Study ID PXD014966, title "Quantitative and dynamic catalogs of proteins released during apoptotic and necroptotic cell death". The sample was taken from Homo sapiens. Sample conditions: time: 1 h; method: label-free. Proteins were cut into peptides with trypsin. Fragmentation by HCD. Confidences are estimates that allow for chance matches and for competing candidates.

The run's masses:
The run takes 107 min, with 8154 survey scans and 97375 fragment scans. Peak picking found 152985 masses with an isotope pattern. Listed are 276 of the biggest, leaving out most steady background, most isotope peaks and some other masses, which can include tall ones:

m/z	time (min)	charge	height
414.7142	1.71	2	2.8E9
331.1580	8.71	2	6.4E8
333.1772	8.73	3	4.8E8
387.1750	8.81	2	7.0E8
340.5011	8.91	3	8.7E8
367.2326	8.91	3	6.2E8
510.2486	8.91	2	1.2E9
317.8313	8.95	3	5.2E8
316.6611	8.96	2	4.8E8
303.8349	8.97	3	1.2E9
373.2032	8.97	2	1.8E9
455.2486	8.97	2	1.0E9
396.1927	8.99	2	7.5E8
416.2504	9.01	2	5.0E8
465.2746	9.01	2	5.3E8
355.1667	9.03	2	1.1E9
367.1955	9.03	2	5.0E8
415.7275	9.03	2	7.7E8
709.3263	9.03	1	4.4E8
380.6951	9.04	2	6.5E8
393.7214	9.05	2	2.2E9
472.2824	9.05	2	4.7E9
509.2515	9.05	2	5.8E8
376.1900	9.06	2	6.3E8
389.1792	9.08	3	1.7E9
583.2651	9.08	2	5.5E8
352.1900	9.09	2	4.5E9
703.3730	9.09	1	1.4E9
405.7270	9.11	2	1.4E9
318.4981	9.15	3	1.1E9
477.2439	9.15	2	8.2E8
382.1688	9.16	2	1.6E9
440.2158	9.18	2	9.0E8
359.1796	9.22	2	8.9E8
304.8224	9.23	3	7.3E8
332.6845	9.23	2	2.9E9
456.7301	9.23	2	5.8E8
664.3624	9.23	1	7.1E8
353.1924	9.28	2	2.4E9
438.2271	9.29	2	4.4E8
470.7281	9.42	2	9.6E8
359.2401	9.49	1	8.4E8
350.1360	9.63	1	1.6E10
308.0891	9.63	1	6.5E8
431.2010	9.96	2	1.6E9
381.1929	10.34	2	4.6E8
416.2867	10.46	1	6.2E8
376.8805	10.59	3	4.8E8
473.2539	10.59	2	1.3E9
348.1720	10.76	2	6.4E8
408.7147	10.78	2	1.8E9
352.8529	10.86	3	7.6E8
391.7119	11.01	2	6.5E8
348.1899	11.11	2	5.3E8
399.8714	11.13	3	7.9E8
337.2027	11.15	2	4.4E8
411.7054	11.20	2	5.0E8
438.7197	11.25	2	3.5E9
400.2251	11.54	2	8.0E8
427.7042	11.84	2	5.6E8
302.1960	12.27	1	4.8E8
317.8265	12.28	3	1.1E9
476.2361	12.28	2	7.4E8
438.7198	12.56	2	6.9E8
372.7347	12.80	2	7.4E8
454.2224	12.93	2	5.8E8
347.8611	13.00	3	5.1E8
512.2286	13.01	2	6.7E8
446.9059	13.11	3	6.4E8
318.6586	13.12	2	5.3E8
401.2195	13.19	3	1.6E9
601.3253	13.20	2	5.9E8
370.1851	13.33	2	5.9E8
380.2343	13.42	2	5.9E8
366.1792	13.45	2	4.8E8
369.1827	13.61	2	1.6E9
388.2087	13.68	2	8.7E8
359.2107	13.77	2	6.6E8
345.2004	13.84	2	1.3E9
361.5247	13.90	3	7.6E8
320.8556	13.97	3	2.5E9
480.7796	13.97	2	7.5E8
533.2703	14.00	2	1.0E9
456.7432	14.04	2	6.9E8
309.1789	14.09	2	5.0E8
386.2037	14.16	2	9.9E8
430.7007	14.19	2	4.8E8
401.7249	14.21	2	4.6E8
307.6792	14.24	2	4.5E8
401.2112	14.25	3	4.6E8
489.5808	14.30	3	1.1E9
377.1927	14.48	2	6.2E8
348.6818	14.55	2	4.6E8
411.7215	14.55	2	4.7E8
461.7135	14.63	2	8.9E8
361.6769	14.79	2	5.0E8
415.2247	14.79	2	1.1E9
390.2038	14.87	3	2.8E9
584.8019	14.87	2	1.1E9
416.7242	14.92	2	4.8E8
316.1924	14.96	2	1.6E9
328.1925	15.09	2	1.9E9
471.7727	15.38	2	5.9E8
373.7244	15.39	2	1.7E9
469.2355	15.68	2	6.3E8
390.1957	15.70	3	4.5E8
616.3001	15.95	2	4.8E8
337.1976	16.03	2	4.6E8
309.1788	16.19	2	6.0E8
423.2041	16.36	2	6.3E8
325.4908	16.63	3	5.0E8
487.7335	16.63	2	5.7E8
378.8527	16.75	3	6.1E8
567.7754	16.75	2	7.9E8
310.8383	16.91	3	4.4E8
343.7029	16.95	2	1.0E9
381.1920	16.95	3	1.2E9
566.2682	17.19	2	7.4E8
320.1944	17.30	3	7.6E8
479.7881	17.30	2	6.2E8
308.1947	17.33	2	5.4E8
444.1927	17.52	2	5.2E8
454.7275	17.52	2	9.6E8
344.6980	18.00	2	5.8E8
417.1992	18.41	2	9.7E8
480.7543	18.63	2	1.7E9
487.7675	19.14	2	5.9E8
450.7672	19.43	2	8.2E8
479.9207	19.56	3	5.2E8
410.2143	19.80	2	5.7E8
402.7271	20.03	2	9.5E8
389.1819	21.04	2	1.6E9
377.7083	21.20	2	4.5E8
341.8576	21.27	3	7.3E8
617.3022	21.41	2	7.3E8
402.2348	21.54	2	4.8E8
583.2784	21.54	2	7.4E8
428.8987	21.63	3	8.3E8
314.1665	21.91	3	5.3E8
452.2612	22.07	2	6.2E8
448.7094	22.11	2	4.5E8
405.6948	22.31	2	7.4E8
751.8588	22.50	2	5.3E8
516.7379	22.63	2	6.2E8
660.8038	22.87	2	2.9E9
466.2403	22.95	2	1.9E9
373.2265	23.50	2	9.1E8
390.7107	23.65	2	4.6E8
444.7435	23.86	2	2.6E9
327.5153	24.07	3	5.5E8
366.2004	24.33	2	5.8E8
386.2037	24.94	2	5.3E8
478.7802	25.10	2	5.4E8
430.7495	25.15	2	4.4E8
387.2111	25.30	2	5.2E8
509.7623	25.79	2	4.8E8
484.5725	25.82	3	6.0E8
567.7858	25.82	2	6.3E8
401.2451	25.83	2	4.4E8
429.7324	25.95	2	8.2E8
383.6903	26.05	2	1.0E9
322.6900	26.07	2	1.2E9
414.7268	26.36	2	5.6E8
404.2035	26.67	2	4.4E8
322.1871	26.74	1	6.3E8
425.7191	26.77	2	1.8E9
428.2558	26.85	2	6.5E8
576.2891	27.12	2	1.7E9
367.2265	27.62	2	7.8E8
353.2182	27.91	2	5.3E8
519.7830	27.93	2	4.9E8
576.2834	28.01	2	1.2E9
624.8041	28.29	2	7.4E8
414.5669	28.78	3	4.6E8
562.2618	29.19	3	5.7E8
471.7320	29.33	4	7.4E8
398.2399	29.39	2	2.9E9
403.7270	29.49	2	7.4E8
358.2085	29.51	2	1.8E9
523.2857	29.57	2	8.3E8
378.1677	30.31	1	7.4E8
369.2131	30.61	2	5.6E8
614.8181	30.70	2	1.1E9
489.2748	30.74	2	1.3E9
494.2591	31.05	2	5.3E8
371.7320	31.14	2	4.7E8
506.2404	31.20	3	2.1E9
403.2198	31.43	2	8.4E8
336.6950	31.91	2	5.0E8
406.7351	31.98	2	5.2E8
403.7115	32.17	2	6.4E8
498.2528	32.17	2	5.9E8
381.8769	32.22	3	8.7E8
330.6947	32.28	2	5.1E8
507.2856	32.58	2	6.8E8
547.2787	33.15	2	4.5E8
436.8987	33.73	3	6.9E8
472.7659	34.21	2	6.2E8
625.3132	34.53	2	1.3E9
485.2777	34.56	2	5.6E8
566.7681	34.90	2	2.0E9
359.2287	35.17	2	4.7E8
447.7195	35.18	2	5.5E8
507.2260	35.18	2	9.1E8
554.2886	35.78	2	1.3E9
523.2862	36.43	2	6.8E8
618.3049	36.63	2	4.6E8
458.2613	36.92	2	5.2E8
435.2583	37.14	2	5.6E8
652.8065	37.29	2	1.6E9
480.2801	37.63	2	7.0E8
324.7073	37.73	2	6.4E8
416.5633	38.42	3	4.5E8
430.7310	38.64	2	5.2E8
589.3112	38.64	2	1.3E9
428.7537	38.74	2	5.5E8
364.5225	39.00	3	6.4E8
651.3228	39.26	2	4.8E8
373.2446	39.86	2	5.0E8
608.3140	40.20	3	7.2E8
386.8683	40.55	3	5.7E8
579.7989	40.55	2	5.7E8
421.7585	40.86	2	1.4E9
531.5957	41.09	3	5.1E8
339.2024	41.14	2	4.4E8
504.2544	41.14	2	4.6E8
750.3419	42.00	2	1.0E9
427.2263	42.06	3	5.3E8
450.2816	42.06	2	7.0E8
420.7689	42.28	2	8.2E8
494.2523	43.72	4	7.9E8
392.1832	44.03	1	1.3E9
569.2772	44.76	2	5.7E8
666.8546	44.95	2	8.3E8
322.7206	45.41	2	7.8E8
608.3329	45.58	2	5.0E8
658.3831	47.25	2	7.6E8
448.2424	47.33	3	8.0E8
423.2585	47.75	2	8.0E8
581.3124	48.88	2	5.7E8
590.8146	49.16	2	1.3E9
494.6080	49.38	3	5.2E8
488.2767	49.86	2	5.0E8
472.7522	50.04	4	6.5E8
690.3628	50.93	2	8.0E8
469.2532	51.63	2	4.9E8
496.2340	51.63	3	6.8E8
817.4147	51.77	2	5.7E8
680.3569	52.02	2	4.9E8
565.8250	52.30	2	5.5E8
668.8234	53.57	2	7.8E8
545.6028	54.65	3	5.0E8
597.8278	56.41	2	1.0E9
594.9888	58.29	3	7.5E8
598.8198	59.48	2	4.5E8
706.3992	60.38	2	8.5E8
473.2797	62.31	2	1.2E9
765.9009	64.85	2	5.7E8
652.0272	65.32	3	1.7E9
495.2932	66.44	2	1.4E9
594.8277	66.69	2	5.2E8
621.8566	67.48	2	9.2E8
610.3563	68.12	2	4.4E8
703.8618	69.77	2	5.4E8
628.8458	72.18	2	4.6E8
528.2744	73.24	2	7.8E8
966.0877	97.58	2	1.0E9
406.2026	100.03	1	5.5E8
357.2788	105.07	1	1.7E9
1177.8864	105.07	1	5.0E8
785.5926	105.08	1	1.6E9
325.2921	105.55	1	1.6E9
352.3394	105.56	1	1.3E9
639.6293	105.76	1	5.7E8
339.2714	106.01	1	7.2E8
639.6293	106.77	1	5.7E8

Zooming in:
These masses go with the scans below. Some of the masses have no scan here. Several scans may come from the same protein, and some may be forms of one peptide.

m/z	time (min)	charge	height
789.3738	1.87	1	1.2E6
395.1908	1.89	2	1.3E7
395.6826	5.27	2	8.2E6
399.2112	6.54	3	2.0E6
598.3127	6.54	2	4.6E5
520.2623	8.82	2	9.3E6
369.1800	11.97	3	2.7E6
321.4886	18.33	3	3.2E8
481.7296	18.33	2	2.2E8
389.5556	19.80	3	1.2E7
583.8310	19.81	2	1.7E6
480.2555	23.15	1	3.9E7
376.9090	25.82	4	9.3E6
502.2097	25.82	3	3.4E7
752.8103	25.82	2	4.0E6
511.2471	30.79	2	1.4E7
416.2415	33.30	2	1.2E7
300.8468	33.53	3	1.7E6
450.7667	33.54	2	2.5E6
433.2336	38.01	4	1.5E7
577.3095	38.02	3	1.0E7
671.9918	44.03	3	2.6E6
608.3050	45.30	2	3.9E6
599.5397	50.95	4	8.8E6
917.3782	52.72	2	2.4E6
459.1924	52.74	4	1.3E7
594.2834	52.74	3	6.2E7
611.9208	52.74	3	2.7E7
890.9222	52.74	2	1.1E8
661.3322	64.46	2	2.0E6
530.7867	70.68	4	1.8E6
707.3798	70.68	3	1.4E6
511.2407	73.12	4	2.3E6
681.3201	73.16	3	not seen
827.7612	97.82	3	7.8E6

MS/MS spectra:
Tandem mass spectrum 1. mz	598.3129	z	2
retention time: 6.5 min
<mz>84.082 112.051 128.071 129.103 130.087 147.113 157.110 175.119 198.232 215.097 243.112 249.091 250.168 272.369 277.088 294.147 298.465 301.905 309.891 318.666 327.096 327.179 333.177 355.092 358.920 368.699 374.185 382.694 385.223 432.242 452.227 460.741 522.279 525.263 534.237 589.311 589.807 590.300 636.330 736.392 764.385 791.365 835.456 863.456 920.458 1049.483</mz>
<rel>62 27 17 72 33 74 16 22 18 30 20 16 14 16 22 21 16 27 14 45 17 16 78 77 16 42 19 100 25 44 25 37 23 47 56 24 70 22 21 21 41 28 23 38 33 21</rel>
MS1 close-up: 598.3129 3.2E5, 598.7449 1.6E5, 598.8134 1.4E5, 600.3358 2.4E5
Candidates: {"RVEHNQVGEK": "near certain, 99%"}
Fragment ions: {"84.082": "Imm-K-NH3", "129.103": "y1-H2O", "130.087": "y1-NH3", "147.113": "y1", "243.112": "internal NQ", "318.666": "b5²⁺", "333.177": "y3", "374.185": "b6-NH3²⁺", "382.694": "b6²⁺", "385.223": "b3", "432.242": "y4", "452.227": "b8-NH3²⁺", "460.741": "b8²⁺", "522.279": "b4", "525.263": "b9²⁺", "589.311": "parent-H2O²⁺", "589.807": "parent-NH3²⁺", "636.330": "b5", "736.392": "a6", "764.385": "b6", "835.456": "a7", "863.456": "b7", "920.458": "b8"}

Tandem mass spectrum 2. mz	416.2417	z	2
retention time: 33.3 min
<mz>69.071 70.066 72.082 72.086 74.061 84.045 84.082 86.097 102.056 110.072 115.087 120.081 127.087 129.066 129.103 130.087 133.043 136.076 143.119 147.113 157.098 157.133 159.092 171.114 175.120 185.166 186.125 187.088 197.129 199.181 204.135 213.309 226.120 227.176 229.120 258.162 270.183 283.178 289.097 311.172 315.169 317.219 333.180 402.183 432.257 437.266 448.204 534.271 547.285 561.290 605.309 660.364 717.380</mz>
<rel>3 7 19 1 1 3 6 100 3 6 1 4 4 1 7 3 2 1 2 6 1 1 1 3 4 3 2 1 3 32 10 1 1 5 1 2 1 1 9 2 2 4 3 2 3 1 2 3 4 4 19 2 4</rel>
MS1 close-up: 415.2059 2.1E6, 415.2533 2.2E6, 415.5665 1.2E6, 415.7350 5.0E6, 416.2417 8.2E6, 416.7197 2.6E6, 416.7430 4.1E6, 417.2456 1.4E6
Candidates: {"LIAGC(+57.02)IGK": "very likely, 85%", "ILAC(+57.02)GVAK": "long shot, 10%"}
Another sequence also explains some of the peaks.
Fragment ions (best match): {"84.082": "Imm-K-NH3", "86.097": "Imm-L/I", "129.066": "internal AG", "129.103": "y1-H2O", "130.087": "y1-NH3", "133.043": "Imm-C(cam)", "143.119": "internal IG-CO", "147.113": "y1", "171.114": "internal IG", "186.125": "y2-H2O", "199.181": "a2", "204.135": "y2", "227.176": "b2", "289.097": "internal AGC(+57.02)", "317.219": "y3", "402.183": "internal IAGC(+57.02)", "534.271": "y5", "605.309": "y6"}

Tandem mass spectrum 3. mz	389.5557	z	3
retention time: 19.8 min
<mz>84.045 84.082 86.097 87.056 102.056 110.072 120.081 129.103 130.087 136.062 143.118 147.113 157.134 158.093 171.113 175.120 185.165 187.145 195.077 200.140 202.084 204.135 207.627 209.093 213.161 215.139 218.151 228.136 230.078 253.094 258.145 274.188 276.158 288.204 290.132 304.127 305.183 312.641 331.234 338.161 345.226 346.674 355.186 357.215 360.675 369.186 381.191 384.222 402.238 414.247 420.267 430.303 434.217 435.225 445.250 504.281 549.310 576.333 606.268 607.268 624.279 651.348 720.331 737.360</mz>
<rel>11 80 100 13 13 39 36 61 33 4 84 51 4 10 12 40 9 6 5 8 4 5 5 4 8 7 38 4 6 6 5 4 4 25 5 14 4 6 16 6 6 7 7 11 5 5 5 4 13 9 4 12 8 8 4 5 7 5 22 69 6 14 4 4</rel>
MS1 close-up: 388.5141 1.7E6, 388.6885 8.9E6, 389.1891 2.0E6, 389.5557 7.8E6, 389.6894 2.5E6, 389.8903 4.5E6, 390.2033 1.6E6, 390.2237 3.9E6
Candidates: {"KDHENIVIAK": "near certain, 99%"}
Fragment ions: {"84.045": "Imm-E-H2O", "84.082": "Imm-K-NH3", "86.097": "Imm-L/I", "87.056": "Imm-N", "102.056": "Imm-E", "110.072": "Imm-H", "129.103": "y1-H2O", "130.087": "y1-NH3", "147.113": "y1", "200.140": "y2-H2O", "218.151": "y2", "304.127": "b5-NH3²⁺", "312.641": "b5²⁺", "331.234": "y3", "360.675": "b6-NH3²⁺", "369.186": "b6²⁺", "381.191": "b3", "430.303": "y4", "606.268": "b5-H2O", "624.279": "b5", "720.331": "b6-NH3", "737.360": "b6"}

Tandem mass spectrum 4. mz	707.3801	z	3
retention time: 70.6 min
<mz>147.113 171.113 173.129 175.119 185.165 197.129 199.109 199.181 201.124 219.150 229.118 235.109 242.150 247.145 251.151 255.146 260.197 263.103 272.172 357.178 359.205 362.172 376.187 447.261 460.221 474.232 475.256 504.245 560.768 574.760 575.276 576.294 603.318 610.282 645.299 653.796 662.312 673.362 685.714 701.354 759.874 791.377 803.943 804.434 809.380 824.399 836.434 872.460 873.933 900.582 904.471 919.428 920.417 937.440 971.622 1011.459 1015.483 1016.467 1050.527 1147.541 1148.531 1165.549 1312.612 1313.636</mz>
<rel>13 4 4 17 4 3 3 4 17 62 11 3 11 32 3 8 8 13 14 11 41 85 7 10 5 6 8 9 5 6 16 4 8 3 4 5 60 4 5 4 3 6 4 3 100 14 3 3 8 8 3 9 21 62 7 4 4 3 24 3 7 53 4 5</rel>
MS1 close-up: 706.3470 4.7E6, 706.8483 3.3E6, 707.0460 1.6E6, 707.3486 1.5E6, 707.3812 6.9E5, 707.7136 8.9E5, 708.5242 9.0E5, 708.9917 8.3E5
Candidates: {"TPLHM(+15.99)AASEGHASIVEVLLK with an M+1 precursor": "very likely, 90%"}
Fragment ions: {"147.113": "y1", "171.113": "a2", "199.109": "b2", "260.197": "y2", "574.760": "b11²⁺", "603.318": "y17³⁺", "610.282": "b12²⁺", "653.796": "b13²⁺", "673.362": "y19³⁺", "685.714": "parent-CH4SO³⁺", "759.874": "b15²⁺", "824.399": "b16²⁺", "873.933": "b17²⁺", "900.582": "y8", "904.471": "y17²⁺", "971.622": "y9", "1011.459": "b10", "1148.531": "b11"}

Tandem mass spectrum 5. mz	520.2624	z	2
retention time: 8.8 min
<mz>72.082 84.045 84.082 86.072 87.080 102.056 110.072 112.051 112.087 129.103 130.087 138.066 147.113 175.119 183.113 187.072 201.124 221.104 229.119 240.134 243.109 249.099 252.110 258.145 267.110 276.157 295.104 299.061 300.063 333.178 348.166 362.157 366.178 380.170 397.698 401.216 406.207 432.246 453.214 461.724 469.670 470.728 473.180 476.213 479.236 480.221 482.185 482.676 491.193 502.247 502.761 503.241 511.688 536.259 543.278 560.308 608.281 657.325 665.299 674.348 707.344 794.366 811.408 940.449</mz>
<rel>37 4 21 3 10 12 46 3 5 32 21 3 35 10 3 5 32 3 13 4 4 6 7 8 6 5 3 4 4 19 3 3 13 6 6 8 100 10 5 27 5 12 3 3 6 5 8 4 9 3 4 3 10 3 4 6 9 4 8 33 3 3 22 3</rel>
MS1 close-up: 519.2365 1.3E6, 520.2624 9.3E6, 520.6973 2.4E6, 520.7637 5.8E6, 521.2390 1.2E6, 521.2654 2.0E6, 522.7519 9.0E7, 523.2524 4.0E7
Compared with scan 1, this peptide measures about 156.10 Da lighter. The peaks in common include that scan's y1, y3 and y4. Shifted by that mass: that scan's b3 to 229.119 (b2 here), b4 to 366.178 (b3 here), b5 to 480.221 (b4 here), b6 to 608.281 (b5 here), b7 to 707.344 (b6 here).
Candidates: {"VEHNQVGEK": "near certain, 99%"}
Fragment ions: {"72.082": "Imm-V", "84.045": "Imm-E-H2O", "84.082": "Imm-K-NH3", "102.056": "Imm-E", "110.072": "Imm-H", "129.103": "y1-H2O", "130.087": "y1-NH3", "147.113": "y1", "187.072": "internal GE", "201.124": "a2", "229.119": "b2", "243.109": "internal NQ", "249.099": "internal EH-H2O", "252.110": "internal HN", "258.145": "y2-H2O", "267.110": "internal EH", "276.157": "y2", "333.178": "y3", "348.166": "b3-H2O", "366.178": "b3", "380.170": "internal HNQ", "397.698": "y7-NH3²⁺", "406.207": "y7²⁺", "432.246": "y4", "461.724": "y8-H2O²⁺", "470.728": "y8²⁺", "479.236": "internal HNQV", "480.221": "b4", "543.278": "y5-NH3", "560.308": "y5", "608.281": "b5", "657.325": "y6-NH3", "674.348": "y6", "707.344": "b6", "811.408": "y7", "940.449": "y8"}

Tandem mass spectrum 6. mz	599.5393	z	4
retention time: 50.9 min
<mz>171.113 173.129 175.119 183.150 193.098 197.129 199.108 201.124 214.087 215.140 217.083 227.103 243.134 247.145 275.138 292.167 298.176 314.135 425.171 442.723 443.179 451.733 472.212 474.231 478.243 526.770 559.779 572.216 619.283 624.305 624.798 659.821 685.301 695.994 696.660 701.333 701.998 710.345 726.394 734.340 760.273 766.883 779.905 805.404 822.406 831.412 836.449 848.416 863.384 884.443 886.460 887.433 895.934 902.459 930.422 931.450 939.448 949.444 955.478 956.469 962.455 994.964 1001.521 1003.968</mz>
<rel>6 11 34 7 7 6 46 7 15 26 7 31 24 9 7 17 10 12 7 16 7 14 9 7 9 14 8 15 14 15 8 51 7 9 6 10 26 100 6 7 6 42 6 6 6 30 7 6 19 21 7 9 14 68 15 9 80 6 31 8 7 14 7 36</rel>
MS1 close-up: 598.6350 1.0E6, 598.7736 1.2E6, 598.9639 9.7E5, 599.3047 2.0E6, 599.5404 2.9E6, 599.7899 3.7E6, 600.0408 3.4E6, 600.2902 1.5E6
Candidates: {"YKPESEELTAERITEFC(+57.02)HR": "near certain, 99%"}
Fragment ions: {"175.119": "y1", "197.129": "internal LT-H2O", "199.108": "internal PE-CO", "215.140": "internal LT", "217.083": "internal ES", "227.103": "internal PE", "243.134": "internal EL", "275.138": "b2-NH3", "292.167": "b2", "314.135": "internal PES", "443.179": "internal PESE", "472.212": "y3", "559.779": "y8²⁺", "619.283": "y4", "624.305": "y9²⁺", "659.821": "y10²⁺", "701.333": "y11-H2O²⁺", "701.998": "y17³⁺", "710.345": "y11²⁺", "734.340": "b6", "766.883": "y12²⁺", "822.406": "y13-H2O²⁺", "831.412": "y13²⁺", "863.384": "b7", "895.934": "y14²⁺", "939.448": "y15²⁺", "962.455": "y7", "994.964": "y16-H2O²⁺", "1003.968": "y16²⁺"}

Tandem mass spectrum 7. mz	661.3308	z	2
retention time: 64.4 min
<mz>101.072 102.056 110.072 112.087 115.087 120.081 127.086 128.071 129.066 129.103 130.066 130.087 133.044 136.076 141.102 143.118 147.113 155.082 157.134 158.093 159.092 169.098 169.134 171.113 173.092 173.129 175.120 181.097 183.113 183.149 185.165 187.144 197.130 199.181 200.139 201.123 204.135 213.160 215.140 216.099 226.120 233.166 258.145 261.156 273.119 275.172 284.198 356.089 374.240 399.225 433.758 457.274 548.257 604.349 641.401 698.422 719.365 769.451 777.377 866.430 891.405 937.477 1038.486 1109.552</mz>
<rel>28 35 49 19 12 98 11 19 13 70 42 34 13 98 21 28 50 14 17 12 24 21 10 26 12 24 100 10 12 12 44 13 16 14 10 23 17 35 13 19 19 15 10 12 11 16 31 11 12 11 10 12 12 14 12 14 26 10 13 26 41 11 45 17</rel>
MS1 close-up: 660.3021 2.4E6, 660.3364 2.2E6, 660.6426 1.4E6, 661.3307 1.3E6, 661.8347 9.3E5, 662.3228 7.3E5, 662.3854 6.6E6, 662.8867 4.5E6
Candidates: {"LGIFGDTEDVAGK": "very likely, 90%"}
Fragment ions: {"102.056": "Imm-E", "120.081": "Imm-F", "129.103": "y1-H2O", "130.087": "y1-NH3", "143.118": "a2", "147.113": "y1", "171.113": "b2", "204.135": "y2", "258.145": "y3-NH3", "275.172": "y3", "284.198": "b3", "374.240": "y4", "719.365": "y7", "891.405": "y9", "1038.486": "y10"}

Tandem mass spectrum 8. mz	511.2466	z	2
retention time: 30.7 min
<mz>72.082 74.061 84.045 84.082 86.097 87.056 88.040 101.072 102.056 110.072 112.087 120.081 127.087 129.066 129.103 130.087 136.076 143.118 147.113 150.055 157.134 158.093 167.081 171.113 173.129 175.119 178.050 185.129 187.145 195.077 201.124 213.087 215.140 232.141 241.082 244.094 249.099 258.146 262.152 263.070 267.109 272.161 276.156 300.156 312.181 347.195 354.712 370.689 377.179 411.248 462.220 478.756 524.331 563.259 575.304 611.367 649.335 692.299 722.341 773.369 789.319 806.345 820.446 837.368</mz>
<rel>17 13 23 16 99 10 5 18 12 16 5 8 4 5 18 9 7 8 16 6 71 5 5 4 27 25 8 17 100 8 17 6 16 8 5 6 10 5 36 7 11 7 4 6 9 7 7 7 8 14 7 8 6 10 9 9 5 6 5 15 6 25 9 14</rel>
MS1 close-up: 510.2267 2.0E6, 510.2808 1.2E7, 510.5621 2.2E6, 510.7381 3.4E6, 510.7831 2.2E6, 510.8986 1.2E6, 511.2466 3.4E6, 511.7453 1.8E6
Candidates: {"ALDM(+15.99)LDAEK": "near certain, 99%"}
Fragment ions: {"84.045": "Imm-E-H2O", "84.082": "Imm-K-NH3", "86.097": "Imm-L/I", "88.040": "Imm-D", "102.056": "Imm-E", "129.103": "y1-H2O", "130.087": "y1-NH3", "147.113": "y1", "157.134": "a2", "185.129": "b2", "258.146": "y2-H2O", "272.161": "a3", "276.156": "y2", "300.156": "b3", "347.195": "y3", "462.220": "y4", "575.304": "y5", "722.341": "y6", "773.369": "y7-CH4SO", "837.368": "y7"}

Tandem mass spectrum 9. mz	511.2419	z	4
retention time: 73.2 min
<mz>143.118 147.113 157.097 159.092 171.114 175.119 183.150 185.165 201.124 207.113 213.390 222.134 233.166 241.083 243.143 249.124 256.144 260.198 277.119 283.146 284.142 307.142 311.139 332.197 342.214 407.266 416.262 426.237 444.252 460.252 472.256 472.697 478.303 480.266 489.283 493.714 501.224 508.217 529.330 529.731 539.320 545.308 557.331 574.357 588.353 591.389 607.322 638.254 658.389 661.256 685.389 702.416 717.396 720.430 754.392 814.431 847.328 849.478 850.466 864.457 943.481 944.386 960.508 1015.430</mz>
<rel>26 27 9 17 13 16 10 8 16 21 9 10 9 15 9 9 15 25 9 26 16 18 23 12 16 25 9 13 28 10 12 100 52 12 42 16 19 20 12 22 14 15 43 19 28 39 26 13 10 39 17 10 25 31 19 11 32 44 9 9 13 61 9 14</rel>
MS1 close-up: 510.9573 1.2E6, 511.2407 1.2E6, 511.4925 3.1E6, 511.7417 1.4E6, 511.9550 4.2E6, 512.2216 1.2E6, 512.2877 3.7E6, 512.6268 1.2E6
Candidates: {"KNVFVEFYAPWC(+57.02)GHC(+57.02)K": "near certain, 99%"}
Fragment ions: {"147.113": "y1", "159.092": "Imm-W", "243.143": "b2", "307.142": "y2", "342.214": "b3", "472.256": "b4-NH3", "472.697": "y7²⁺", "489.283": "b4", "501.224": "y4", "508.217": "y8²⁺", "588.353": "b5", "638.254": "internal PWC(+57.02)GH", "661.256": "y5", "717.396": "b6", "847.328": "y6", "864.457": "b7", "944.386": "y7", "1015.430": "y8"}
Looks chimeric with: KVESLQEEIAFLK, 3+, precursor 511.96. Ions: y2 260.198, y3 407.266, y4 478.303, b5 557.331, y5 591.389, b6 685.389, y6 720.430, b7 814.431, y7 849.478, b8 943.481

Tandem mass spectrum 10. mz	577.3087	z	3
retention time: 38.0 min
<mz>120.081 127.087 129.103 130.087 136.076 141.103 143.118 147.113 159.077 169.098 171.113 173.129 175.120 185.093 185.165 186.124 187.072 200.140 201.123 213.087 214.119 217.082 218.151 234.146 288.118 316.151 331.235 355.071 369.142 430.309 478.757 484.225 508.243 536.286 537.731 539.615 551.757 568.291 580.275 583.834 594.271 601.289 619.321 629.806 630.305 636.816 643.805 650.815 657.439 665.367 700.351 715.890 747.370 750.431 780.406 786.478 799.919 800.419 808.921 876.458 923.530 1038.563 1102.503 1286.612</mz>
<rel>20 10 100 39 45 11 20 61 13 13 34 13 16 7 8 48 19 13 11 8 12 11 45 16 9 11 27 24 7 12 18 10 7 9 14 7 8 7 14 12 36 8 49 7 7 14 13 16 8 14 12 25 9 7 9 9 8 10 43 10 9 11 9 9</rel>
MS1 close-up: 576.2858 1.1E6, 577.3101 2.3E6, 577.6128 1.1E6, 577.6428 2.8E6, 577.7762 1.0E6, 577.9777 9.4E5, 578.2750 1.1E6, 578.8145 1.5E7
Against scan 3, this peptide measures about 563.26 Da heavier. Recurring here: scan 3's y1, y2, y3 and y4. Shifted by that mass, divided by the ion's charge: that scan's b5²⁺ to 594.271 (b10²⁺ here), b6²⁺ to 650.815 (b11²⁺ here).
Candidates: {"LGETYKDHENIVIAK": "near certain, 99%"}
Fragment ions: {"129.103": "y1-H2O", "130.087": "y1-NH3", "136.076": "Imm-Y", "143.118": "a2", "147.113": "y1", "159.077": "internal GE-CO", "171.113": "b2", "187.072": "internal GE", "200.140": "y2-H2O", "201.123": "y2-NH3", "218.151": "y2", "288.118": "internal GET", "331.235": "y3", "430.309": "y4", "508.243": "internal TYKD", "539.615": "y14³⁺", "583.834": "y10²⁺", "594.271": "b10²⁺", "650.815": "b11²⁺", "657.439": "y6", "665.367": "y11²⁺", "700.351": "b12²⁺", "715.890": "y12²⁺", "780.406": "y13²⁺", "786.478": "y7", "799.919": "y14-H2O²⁺", "800.419": "y14-H2O²⁺+i", "808.921": "y14²⁺", "923.530": "y8", "1038.563": "y9"}

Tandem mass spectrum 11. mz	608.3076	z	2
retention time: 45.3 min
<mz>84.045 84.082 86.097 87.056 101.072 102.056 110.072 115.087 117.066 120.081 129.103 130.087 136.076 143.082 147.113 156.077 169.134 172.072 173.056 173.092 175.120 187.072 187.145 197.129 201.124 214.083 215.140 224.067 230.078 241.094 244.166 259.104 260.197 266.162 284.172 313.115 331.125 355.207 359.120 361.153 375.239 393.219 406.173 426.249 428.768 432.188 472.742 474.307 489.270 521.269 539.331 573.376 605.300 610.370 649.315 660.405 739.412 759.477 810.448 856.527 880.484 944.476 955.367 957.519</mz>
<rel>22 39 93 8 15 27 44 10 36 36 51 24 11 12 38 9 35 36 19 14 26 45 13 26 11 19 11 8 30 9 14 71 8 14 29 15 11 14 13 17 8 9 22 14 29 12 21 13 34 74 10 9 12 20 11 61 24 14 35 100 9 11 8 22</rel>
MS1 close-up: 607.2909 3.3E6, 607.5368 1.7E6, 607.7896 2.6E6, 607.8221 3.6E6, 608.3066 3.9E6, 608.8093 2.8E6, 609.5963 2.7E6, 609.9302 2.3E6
Candidates: {"(+57.02)-SNFAEALAAHK": "likely, 70%"}
Fragment ions: {"84.045": "Imm-E-H2O", "84.082": "Imm-K-NH3", "86.097": "Imm-L/I", "87.056": "Imm-N", "102.056": "Imm-E", "110.072": "Imm-H", "117.066": "a1", "120.081": "Imm-F", "129.103": "y1-H2O", "130.087": "y1-NH3", "147.113": "y1", "241.094": "b2-H2O", "259.104": "b2", "266.162": "y2-H2O", "284.172": "y2", "355.207": "y3", "406.173": "b3", "426.249": "y4", "539.331": "y5", "610.370": "y6", "739.412": "y7", "810.448": "y8", "957.519": "y9"}

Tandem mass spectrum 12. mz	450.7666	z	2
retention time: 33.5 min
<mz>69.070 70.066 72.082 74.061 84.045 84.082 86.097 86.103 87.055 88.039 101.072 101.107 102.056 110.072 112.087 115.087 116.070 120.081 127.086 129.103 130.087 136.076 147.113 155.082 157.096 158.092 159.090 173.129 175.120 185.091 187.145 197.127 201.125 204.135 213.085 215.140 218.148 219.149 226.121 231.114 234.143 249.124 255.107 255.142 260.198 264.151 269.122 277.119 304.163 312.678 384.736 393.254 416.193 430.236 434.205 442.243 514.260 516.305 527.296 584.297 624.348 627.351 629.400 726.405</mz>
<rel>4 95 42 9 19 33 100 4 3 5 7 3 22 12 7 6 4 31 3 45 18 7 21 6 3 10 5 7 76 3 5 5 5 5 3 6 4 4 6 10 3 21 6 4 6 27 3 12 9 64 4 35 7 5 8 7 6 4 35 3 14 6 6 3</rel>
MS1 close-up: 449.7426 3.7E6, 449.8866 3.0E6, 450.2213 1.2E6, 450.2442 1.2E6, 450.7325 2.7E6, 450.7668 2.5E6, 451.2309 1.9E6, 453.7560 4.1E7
Candidates: {"DRLELVR": "very likely, 95%"}
Fragment ions: {"72.082": "Imm-V", "84.045": "Imm-E-H2O", "86.097": "Imm-L/I", "88.039": "a1", "102.056": "Imm-E", "112.087": "Imm-R-NH3", "158.092": "y1-NH3", "175.120": "y1", "249.124": "b4-NH3²⁺", "255.107": "b2-NH3", "384.736": "y6-NH3²⁺", "393.254": "y6²⁺", "514.260": "b4", "516.305": "y4", "627.351": "b5", "629.400": "y5", "726.405": "b6"}

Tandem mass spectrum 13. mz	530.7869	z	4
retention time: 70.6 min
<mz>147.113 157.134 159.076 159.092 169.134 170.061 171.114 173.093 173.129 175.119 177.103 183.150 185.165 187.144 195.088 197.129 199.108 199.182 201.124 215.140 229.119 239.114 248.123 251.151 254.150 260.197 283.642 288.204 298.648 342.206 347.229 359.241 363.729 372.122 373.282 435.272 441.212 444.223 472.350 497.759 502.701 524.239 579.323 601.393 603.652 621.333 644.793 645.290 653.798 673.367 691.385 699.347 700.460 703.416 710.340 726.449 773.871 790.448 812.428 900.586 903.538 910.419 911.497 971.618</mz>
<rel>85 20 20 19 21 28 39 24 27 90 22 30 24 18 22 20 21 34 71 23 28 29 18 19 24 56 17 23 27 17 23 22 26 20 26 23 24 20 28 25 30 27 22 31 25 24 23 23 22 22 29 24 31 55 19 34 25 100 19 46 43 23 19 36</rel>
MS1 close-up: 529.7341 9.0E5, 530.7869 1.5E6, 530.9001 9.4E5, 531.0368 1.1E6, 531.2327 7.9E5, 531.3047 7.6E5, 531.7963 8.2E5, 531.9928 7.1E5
Candidates: {"TPLHM(+15.99)AASEGHASIVEVLLK with an M+1 precursor": "near certain, 99%"}
Fragment ions: {"147.113": "y1", "171.114": "a2", "187.144": "y3²⁺", "199.108": "b2", "260.197": "y2", "298.648": "b5²⁺", "342.206": "internal IVE", "373.282": "y3", "472.350": "y4", "601.393": "y5", "644.793": "b13-H2O²⁺", "645.290": "b13-H2O²⁺+i", "653.798": "b13²⁺", "673.367": "y19³⁺", "691.385": "y13²⁺", "700.460": "y6", "710.340": "b14²⁺", "900.586": "y8", "971.618": "y9"}

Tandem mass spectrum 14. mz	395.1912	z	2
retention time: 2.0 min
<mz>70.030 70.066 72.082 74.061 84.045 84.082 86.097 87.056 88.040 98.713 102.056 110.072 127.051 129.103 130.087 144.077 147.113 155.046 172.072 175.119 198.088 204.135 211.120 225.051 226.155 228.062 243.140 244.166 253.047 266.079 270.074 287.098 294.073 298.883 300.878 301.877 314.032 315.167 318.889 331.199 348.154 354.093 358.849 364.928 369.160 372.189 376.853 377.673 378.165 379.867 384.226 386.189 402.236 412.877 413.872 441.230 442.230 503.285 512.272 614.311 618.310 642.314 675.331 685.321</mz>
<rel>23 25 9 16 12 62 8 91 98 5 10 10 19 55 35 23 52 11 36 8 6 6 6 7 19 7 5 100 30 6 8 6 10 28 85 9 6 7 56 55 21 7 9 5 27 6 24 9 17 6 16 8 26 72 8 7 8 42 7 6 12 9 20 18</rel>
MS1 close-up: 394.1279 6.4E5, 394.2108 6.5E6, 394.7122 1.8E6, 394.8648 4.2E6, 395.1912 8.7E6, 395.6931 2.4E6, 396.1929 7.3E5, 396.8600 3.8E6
Candidates: {"NGDTASPK": "near certain, 99%"}
Fragment ions: {"70.066": "Imm-P", "74.061": "Imm-T", "84.082": "Imm-K-NH3", "87.056": "a1", "88.040": "Imm-D", "129.103": "y1-H2O", "130.087": "y1-NH3", "144.077": "a2", "147.113": "y1", "155.046": "b2-NH3", "172.072": "b2", "226.155": "y2-H2O", "243.140": "y5-H2O²⁺", "244.166": "y2", "270.074": "b3-NH3", "287.098": "b3", "331.199": "y3", "384.226": "y4-H2O", "386.189": "parent-H2O²⁺", "402.236": "y4", "503.285": "y5", "618.310": "y6", "675.331": "y7"}

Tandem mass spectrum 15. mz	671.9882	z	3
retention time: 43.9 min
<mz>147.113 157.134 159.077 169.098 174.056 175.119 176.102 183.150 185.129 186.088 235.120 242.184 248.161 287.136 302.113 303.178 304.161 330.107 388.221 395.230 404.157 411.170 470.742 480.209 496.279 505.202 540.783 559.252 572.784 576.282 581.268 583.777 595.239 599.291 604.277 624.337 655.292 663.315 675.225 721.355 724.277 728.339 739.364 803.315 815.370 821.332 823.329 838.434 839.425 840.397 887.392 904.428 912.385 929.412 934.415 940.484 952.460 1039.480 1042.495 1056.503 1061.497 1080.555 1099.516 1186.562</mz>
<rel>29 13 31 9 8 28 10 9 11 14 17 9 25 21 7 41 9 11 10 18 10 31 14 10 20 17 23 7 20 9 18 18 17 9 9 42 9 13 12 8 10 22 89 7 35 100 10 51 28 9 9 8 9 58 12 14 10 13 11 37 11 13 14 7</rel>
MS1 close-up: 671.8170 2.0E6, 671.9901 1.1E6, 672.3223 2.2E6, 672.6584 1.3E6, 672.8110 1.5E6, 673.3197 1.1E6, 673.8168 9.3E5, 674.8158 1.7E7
Candidates: {"IKPHLM(+15.99)SQELPEDW(+31.99)DK": "toss-up, 40%"}
Fragment ions: {"147.113": "y1", "242.184": "b2", "411.170": "y6²⁺", "480.209": "y3", "540.783": "b9²⁺", "559.252": "y13³⁺", "595.239": "y4", "675.225": "internal PEDW(+31.99)D", "724.277": "y5", "803.315": "y6-H2O", "821.332": "y6", "934.415": "y7", "1080.555": "b9"}

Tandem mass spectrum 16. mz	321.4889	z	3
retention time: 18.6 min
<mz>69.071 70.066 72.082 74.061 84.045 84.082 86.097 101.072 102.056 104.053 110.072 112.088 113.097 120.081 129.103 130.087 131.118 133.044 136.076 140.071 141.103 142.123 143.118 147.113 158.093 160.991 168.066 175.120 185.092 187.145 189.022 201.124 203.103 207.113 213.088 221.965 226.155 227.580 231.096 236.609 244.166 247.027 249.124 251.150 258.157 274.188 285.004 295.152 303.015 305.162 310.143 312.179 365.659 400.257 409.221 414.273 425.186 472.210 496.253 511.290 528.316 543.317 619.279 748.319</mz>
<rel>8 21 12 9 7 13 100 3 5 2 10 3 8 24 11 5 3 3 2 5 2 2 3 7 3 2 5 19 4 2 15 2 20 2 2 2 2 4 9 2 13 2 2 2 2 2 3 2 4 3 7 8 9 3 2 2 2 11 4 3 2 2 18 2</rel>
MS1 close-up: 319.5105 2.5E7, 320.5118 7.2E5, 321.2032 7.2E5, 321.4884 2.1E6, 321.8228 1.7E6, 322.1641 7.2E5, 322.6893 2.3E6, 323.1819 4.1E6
Against scan 6, the neutral mass is about 1432.68 Da lighter. The peaks in common include scan 6's y1, y3 and y4.
Candidates: {"ITEFC(+57.02)HR": "near certain, 99%"}
Fragment ions: {"74.061": "Imm-T", "84.045": "Imm-E-H2O", "86.097": "Imm-L/I", "102.056": "Imm-E", "110.072": "Imm-H", "112.088": "Imm-R-NH3", "120.081": "Imm-F", "133.044": "Imm-C(cam)", "158.093": "y1-NH3", "175.120": "y1", "187.145": "a2", "203.103": "internal TE-CO", "213.088": "internal TE-H2O", "231.096": "internal TE", "236.609": "y3²⁺", "295.152": "y2-NH3", "310.143": "y4²⁺", "312.179": "y2", "365.659": "y5-H2O²⁺", "425.186": "y6²⁺", "472.210": "y3", "619.279": "y4", "748.319": "y5"}

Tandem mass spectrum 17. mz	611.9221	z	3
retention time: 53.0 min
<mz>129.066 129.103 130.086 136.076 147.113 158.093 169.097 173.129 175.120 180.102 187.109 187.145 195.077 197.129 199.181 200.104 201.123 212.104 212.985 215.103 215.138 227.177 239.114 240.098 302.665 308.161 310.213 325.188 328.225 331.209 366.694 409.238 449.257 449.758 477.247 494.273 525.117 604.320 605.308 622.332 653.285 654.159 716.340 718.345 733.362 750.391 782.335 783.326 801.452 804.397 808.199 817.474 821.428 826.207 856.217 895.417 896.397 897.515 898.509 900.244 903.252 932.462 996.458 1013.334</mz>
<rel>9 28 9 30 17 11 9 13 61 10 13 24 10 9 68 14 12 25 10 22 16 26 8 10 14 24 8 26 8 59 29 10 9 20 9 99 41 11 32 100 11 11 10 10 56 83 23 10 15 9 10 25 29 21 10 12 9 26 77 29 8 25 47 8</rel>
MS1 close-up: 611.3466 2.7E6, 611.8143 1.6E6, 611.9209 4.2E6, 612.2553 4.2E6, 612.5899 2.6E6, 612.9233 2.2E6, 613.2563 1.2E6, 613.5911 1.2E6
Candidates: {"VDATEESDLAQQYGVR and an iron(III) ion in place of three protons (+52.911 Da), position not fixed by the fragments": "very likely, 90%"}
Fragment ions: {"136.076": "Imm-Y", "158.093": "y1-NH3", "175.120": "y1", "187.109": "a2", "200.104": "internal AQ", "215.103": "b2", "331.209": "y3", "477.247": "y4-NH3", "494.273": "y4", "605.308": "y5-NH3", "622.332": "y5", "733.362": "y6-NH3", "750.391": "y6", "804.397": "y7-NH3", "821.428": "y7", "900.244": "b8", "1013.334": "b9"}

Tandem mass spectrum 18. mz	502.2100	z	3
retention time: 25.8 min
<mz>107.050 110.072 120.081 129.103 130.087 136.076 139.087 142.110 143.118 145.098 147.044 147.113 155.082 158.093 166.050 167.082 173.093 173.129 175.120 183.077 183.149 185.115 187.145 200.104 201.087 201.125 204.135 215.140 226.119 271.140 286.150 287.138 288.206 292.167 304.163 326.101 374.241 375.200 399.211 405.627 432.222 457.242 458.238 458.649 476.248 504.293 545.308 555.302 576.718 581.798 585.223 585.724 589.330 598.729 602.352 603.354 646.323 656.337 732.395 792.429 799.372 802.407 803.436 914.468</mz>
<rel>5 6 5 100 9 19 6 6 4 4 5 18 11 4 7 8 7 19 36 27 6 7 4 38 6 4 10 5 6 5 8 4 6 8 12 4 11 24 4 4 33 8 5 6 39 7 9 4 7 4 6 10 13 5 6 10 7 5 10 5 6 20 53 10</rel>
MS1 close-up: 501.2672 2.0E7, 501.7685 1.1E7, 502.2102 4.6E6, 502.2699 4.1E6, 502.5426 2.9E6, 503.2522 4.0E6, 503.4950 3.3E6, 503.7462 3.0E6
Candidates: {"YKPESEELTAER with an iron(III) ion in place of three protons (+52.911 Da); the site is not settled": "very likely, 90%"}
Fragment ions: {"136.076": "Imm-Y", "158.093": "y1-NH3", "175.120": "y1", "286.150": "y2-H2O", "287.138": "y2-NH3", "292.167": "b2", "304.163": "y2", "375.200": "y3", "458.238": "y4-H2O", "458.649": "b7²⁺", "476.248": "y4", "589.330": "y5"}

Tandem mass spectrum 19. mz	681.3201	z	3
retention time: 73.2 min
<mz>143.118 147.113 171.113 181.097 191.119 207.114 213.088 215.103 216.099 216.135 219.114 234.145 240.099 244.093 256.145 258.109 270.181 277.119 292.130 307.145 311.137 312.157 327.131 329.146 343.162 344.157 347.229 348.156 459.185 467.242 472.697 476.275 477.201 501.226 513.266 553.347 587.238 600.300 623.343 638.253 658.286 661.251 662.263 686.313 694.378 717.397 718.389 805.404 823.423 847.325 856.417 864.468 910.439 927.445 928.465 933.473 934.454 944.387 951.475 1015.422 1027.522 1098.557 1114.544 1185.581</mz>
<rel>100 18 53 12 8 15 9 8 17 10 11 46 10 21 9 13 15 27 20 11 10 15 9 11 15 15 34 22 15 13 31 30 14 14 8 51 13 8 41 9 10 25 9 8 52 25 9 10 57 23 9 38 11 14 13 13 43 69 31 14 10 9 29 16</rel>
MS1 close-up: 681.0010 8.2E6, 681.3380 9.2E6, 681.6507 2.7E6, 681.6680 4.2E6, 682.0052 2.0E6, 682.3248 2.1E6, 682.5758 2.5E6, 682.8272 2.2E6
Same neutral mass as scan 9, at another charge and at about the same time. The peaks in common include that scan's y1, y2, y4, y5, y6, y7, y7²⁺ and y8.
Candidates: {"KNVFVEFYAPWC(+57.02)GHC(+57.02)K": "near certain, 99%"}
Fragment ions: {"147.113": "y1", "307.145": "y2", "472.697": "y7²⁺", "501.226": "y4", "638.253": "internal PWC(+57.02)GH", "661.251": "y5", "717.397": "b6", "847.325": "y6", "864.468": "b7", "944.387": "y7", "1015.422": "y8", "1027.522": "b8", "1098.557": "b9"}
Looks chimeric with: GIVDQSQQAYQEAFEISK, 3+, precursor 681.00. Ions: b2 171.113, y2 234.145, b3 270.181, y3 347.229, y4 476.275, b5 513.266, b6 600.300, y5 623.343, y6 694.378, y7 823.423, b8 856.417, y8 951.475, y9 1114.544, y10 1185.581

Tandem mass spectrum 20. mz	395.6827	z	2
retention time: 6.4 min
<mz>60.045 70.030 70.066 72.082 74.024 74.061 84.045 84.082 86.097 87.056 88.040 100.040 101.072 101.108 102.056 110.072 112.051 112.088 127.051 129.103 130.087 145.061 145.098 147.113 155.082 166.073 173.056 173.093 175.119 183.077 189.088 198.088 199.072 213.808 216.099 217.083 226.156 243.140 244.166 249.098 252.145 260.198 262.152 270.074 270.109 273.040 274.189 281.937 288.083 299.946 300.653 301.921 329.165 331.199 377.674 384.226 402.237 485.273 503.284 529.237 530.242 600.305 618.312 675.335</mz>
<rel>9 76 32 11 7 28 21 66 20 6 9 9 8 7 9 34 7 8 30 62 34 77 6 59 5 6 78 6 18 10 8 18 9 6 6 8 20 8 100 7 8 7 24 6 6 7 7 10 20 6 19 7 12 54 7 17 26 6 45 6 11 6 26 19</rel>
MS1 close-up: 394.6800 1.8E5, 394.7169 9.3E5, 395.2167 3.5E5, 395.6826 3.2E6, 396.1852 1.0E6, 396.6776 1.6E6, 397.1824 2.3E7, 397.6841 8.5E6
Relative to scan 14, this peptide measures about 0.98 Da heavier. The peaks in common include scan 14's y1, y2, y3, y4, y5, y6 and y7. Moved by the same mass: scan 14's b2 to 173.056, b3 to 288.083.
Candidates: {"N(+0.98)GDTASPK": "near certain, 99%"}
Fragment ions: {"60.045": "Imm-S", "70.066": "Imm-P", "74.061": "Imm-T", "84.082": "Imm-K-NH3", "88.040": "a1", "101.108": "Imm-K", "129.103": "y1-H2O", "130.087": "y1-NH3", "145.061": "a2", "145.098": "internal TA-CO", "147.113": "y1", "155.082": "internal TA-H2O", "173.056": "b2", "173.093": "internal TA", "189.088": "internal DT-CO", "199.072": "internal DT-H2O", "217.083": "internal DT", "226.156": "y2-H2O", "243.140": "y5-H2O²⁺", "244.166": "y2", "252.145": "y5²⁺", "270.074": "b3-H2O", "288.083": "b3", "300.653": "y6-H2O²⁺", "329.165": "y7-H2O²⁺", "331.199": "y3", "384.226": "y4-H2O", "402.237": "y4", "485.273": "y5-H2O", "503.284": "y5", "600.305": "y6-H2O", "618.312": "y6", "675.335": "y7"}

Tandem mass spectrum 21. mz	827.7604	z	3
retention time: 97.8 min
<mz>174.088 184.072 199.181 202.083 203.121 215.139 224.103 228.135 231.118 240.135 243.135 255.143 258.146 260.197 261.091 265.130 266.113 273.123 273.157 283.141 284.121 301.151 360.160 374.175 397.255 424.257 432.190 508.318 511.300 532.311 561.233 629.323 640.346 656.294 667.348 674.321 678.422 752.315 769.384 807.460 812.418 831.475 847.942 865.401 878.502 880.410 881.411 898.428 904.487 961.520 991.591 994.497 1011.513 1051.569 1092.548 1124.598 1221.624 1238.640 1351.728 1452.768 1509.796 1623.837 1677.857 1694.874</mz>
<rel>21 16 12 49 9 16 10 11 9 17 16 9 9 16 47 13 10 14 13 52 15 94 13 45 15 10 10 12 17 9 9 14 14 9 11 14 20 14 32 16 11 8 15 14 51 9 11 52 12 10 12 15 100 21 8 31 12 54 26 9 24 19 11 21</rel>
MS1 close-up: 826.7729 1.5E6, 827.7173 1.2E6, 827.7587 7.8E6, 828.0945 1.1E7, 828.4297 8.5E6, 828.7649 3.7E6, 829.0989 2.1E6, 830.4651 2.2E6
Candidates: {"NSVMELIANGTLNILEEENHIK": "near certain, 99%"}
Fragment ions: {"174.088": "a2", "184.072": "b2-H2O", "202.083": "b2", "203.121": "internal VM-CO", "215.139": "internal TL", "228.135": "internal LN", "231.118": "internal VM", "243.135": "internal EL", "260.197": "y2", "261.091": "internal ME", "273.157": "a3", "283.141": "b3-H2O", "284.121": "b3-NH3", "301.151": "b3", "360.160": "internal VME", "374.175": "internal MEL", "397.255": "y3", "432.190": "b4", "511.300": "y4", "561.233": "b5", "640.346": "y5", "674.321": "b6", "769.384": "y6", "812.418": "y14²⁺", "847.942": "y15²⁺", "880.410": "y7-H2O", "898.428": "y7", "904.487": "y16²⁺", "1011.513": "y8", "1124.598": "y9", "1221.624": "y10-NH3", "1238.640": "y10", "1351.728": "y11", "1452.768": "y12", "1509.796": "y13", "1623.837": "y14", "1677.857": "y15-NH3", "1694.874": "y15"}

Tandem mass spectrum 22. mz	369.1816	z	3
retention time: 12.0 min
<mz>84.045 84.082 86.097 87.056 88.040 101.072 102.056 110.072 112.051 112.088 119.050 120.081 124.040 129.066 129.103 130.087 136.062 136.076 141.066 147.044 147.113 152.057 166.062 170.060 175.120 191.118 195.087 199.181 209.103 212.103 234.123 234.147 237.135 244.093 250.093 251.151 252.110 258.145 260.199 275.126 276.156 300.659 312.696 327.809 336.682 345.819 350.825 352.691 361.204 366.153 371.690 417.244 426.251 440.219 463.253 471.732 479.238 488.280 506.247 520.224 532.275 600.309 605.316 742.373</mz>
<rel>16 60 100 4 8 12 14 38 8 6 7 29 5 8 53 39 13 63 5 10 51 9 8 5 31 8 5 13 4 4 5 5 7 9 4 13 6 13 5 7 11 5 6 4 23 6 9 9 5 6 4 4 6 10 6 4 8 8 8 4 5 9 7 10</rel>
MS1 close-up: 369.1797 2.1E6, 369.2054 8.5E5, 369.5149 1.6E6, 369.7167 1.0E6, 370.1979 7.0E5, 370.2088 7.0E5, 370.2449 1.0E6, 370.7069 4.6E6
Candidates: {"YGADVHTQSK": "near certain, 99%"}
Fragment ions: {"84.045": "Imm-Q-NH3", "84.082": "Imm-K-NH3", "88.040": "Imm-D", "101.072": "Imm-Q", "110.072": "Imm-H", "129.103": "y1-H2O", "130.087": "y1-NH3", "136.076": "Imm-Y", "147.113": "y1", "234.147": "y2", "244.093": "internal GAD", "300.659": "y5²⁺", "463.253": "y4", "471.732": "y9²⁺", "600.309": "y5"}

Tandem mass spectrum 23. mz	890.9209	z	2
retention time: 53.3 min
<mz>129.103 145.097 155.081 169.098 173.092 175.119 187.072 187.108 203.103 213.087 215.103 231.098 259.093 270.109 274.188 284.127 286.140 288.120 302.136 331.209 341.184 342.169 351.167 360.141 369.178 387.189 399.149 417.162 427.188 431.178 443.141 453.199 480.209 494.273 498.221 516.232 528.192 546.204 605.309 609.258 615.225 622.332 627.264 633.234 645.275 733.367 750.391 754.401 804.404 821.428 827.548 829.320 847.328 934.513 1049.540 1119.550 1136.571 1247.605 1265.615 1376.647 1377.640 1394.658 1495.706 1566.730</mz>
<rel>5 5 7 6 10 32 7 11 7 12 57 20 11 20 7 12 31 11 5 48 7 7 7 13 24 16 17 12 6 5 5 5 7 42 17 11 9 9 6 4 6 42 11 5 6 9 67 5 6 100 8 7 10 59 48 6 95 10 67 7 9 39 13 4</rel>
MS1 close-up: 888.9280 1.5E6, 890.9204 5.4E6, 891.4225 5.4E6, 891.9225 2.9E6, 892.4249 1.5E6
Relative to scan 17, the neutral mass is about 52.92 Da lighter. Shared peaks include that scan's b2, y1, y3, y4, y5, y6 and y7. Shifted by that mass: that scan's b8 to 847.328.
Candidates: {"VDATEESDLAQQYGVR": "near certain, 99%"}
Fragment ions: {"145.097": "internal AT-CO", "155.081": "internal AT-H2O", "173.092": "internal AT", "175.119": "y1", "187.072": "internal DA", "187.108": "a2", "203.103": "internal TE-CO", "213.087": "internal TE-H2O", "215.103": "b2", "231.098": "internal TE", "259.093": "internal EE", "270.109": "internal DAT-H2O", "274.188": "y2", "284.127": "internal ATE-H2O", "286.140": "b3", "288.120": "internal DAT", "302.136": "internal ATE", "331.209": "y3", "360.141": "internal TEE", "369.178": "b4-H2O", "387.189": "b4", "417.162": "internal DATE", "431.178": "internal ATEE", "494.273": "y4", "498.221": "b5-H2O", "516.232": "b5", "605.309": "y5-NH3", "622.332": "y5", "627.264": "b6-H2O", "645.275": "b6", "733.367": "y6-NH3", "750.391": "y6", "804.404": "y7-NH3", "821.428": "y7", "829.320": "b8-H2O", "847.328": "b8", "934.513": "y8", "1049.540": "y9", "1119.550": "y10-NH3", "1136.571": "y10", "1247.605": "y11-H2O", "1265.615": "y11", "1376.647": "y12-H2O", "1377.640": "y12-NH3", "1394.658": "y12", "1495.706": "y13", "1566.730": "y14"}

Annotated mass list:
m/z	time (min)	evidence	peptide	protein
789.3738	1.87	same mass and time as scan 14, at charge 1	NGDTASPK	P4HB
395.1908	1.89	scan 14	NGDTASPK	P4HB
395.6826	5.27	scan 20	N(+0.98)GDTASPK	P4HB
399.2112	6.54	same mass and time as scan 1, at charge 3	RVEHNQVGEK	TMPO
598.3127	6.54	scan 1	RVEHNQVGEK	TMPO
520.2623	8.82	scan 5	VEHNQVGEK	TMPO
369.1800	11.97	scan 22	YGADVHTQSK	GABPB1
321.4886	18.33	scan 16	ITEFC(+57.02)HR	P4HB
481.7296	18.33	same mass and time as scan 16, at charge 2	ITEFC(+57.02)HR	P4HB
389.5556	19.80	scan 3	KDHENIVIAK	P4HB
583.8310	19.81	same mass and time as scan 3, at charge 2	KDHENIVIAK	P4HB
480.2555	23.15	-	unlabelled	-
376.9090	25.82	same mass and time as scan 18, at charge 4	YKPESEELTAER with an iron(III) ion in place of three protons (+52.911 Da); the site is not settled	P4HB
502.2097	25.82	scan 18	YKPESEELTAER plus an iron(III) ion in place of three protons (+52.911 Da), site not determined	P4HB
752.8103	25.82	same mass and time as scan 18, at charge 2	YKPESEELTAER, carrying an iron(III) ion in place of three protons (+52.911 Da) at an undetermined site	P4HB
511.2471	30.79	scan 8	ALDM(+15.99)LDAEK	XPO5
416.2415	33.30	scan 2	LIAGC(+57.02)IGK	XPO5
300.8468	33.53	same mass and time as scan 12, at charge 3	DRLELVR	TBC1D2
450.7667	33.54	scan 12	DRLELVR	TBC1D2
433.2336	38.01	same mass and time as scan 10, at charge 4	LGETYKDHENIVIAK	P4HB
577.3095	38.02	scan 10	LGETYKDHENIVIAK	P4HB
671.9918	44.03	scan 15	IKPHLM(+15.99)SQELPEDW(+31.99)DK (only a guess)	P4HB, if the peptide is right
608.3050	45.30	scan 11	(+57.02)-SNFAEALAAHK (uncertain)	P4HB, if the peptide is right
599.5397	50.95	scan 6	YKPESEELTAERITEFC(+57.02)HR	P4HB
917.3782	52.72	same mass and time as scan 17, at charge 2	VDATEESDLAQQYGVR and an iron(III) ion in place of three protons (+52.911 Da), position not fixed by the fragments	P4HB
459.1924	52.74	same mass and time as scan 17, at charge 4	VDATEESDLAQQYGVR and an iron(III) ion in place of three protons (+52.911 Da), position not fixed by the fragments	P4HB
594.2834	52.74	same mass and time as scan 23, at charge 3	VDATEESDLAQQYGVR	P4HB
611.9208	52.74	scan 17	VDATEESDLAQQYGVR, carrying an iron(III) ion in place of three protons (+52.911 Da) at an undetermined site	P4HB
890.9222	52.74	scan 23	VDATEESDLAQQYGVR	P4HB
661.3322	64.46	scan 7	LGIFGDTEDVAGK	ATP2A3
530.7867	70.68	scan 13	TPLHM(+15.99)AASEGHASIVEVLLK with an M+1 precursor	GABPB1
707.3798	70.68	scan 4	TPLHM(+15.99)AASEGHASIVEVLLK with an M+1 precursor	GABPB1
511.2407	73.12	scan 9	KNVFVEFYAPWC(+57.02)GHC(+57.02)K	P4HB
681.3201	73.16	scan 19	KNVFVEFYAPWC(+57.02)GHC(+57.02)K	P4HB
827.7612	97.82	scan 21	NSVMELIANGTLNILEEENHIK	XPO5

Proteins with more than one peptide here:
- Scans 1 and 5: 2 peptides of Isoform Gamma of Lamina-associated polypeptide 2, isoforms beta/gamma (TMPO, P42167-2). These scans cover residues 216-225 of its 345 residues.
- Scans 2, 8 and 21: 3 peptides of Exportin-5 (XPO5, Q9HAV4). These scans cover residues 92-113, 802-810 and 1153-1160 of its 1204 residues.
- Scans 3, 6, 9, 10, 14, 16, 17, 18, 19, 20 and 23: 8 peptides of Protein disulfide-isomerase (P4HB, P07237). These scans cover residues 82-97, 107-114, 327-345, 386-401 and 410-424 of its 508 residues. Scans 11 and 15 may belong here too.
- Scans 4, 13 and 22: 2 peptides of GA-binding protein subunit beta-1 (GABPB1, Q06547). These scans cover residues 73-92 and 126-135 of its 395 residues.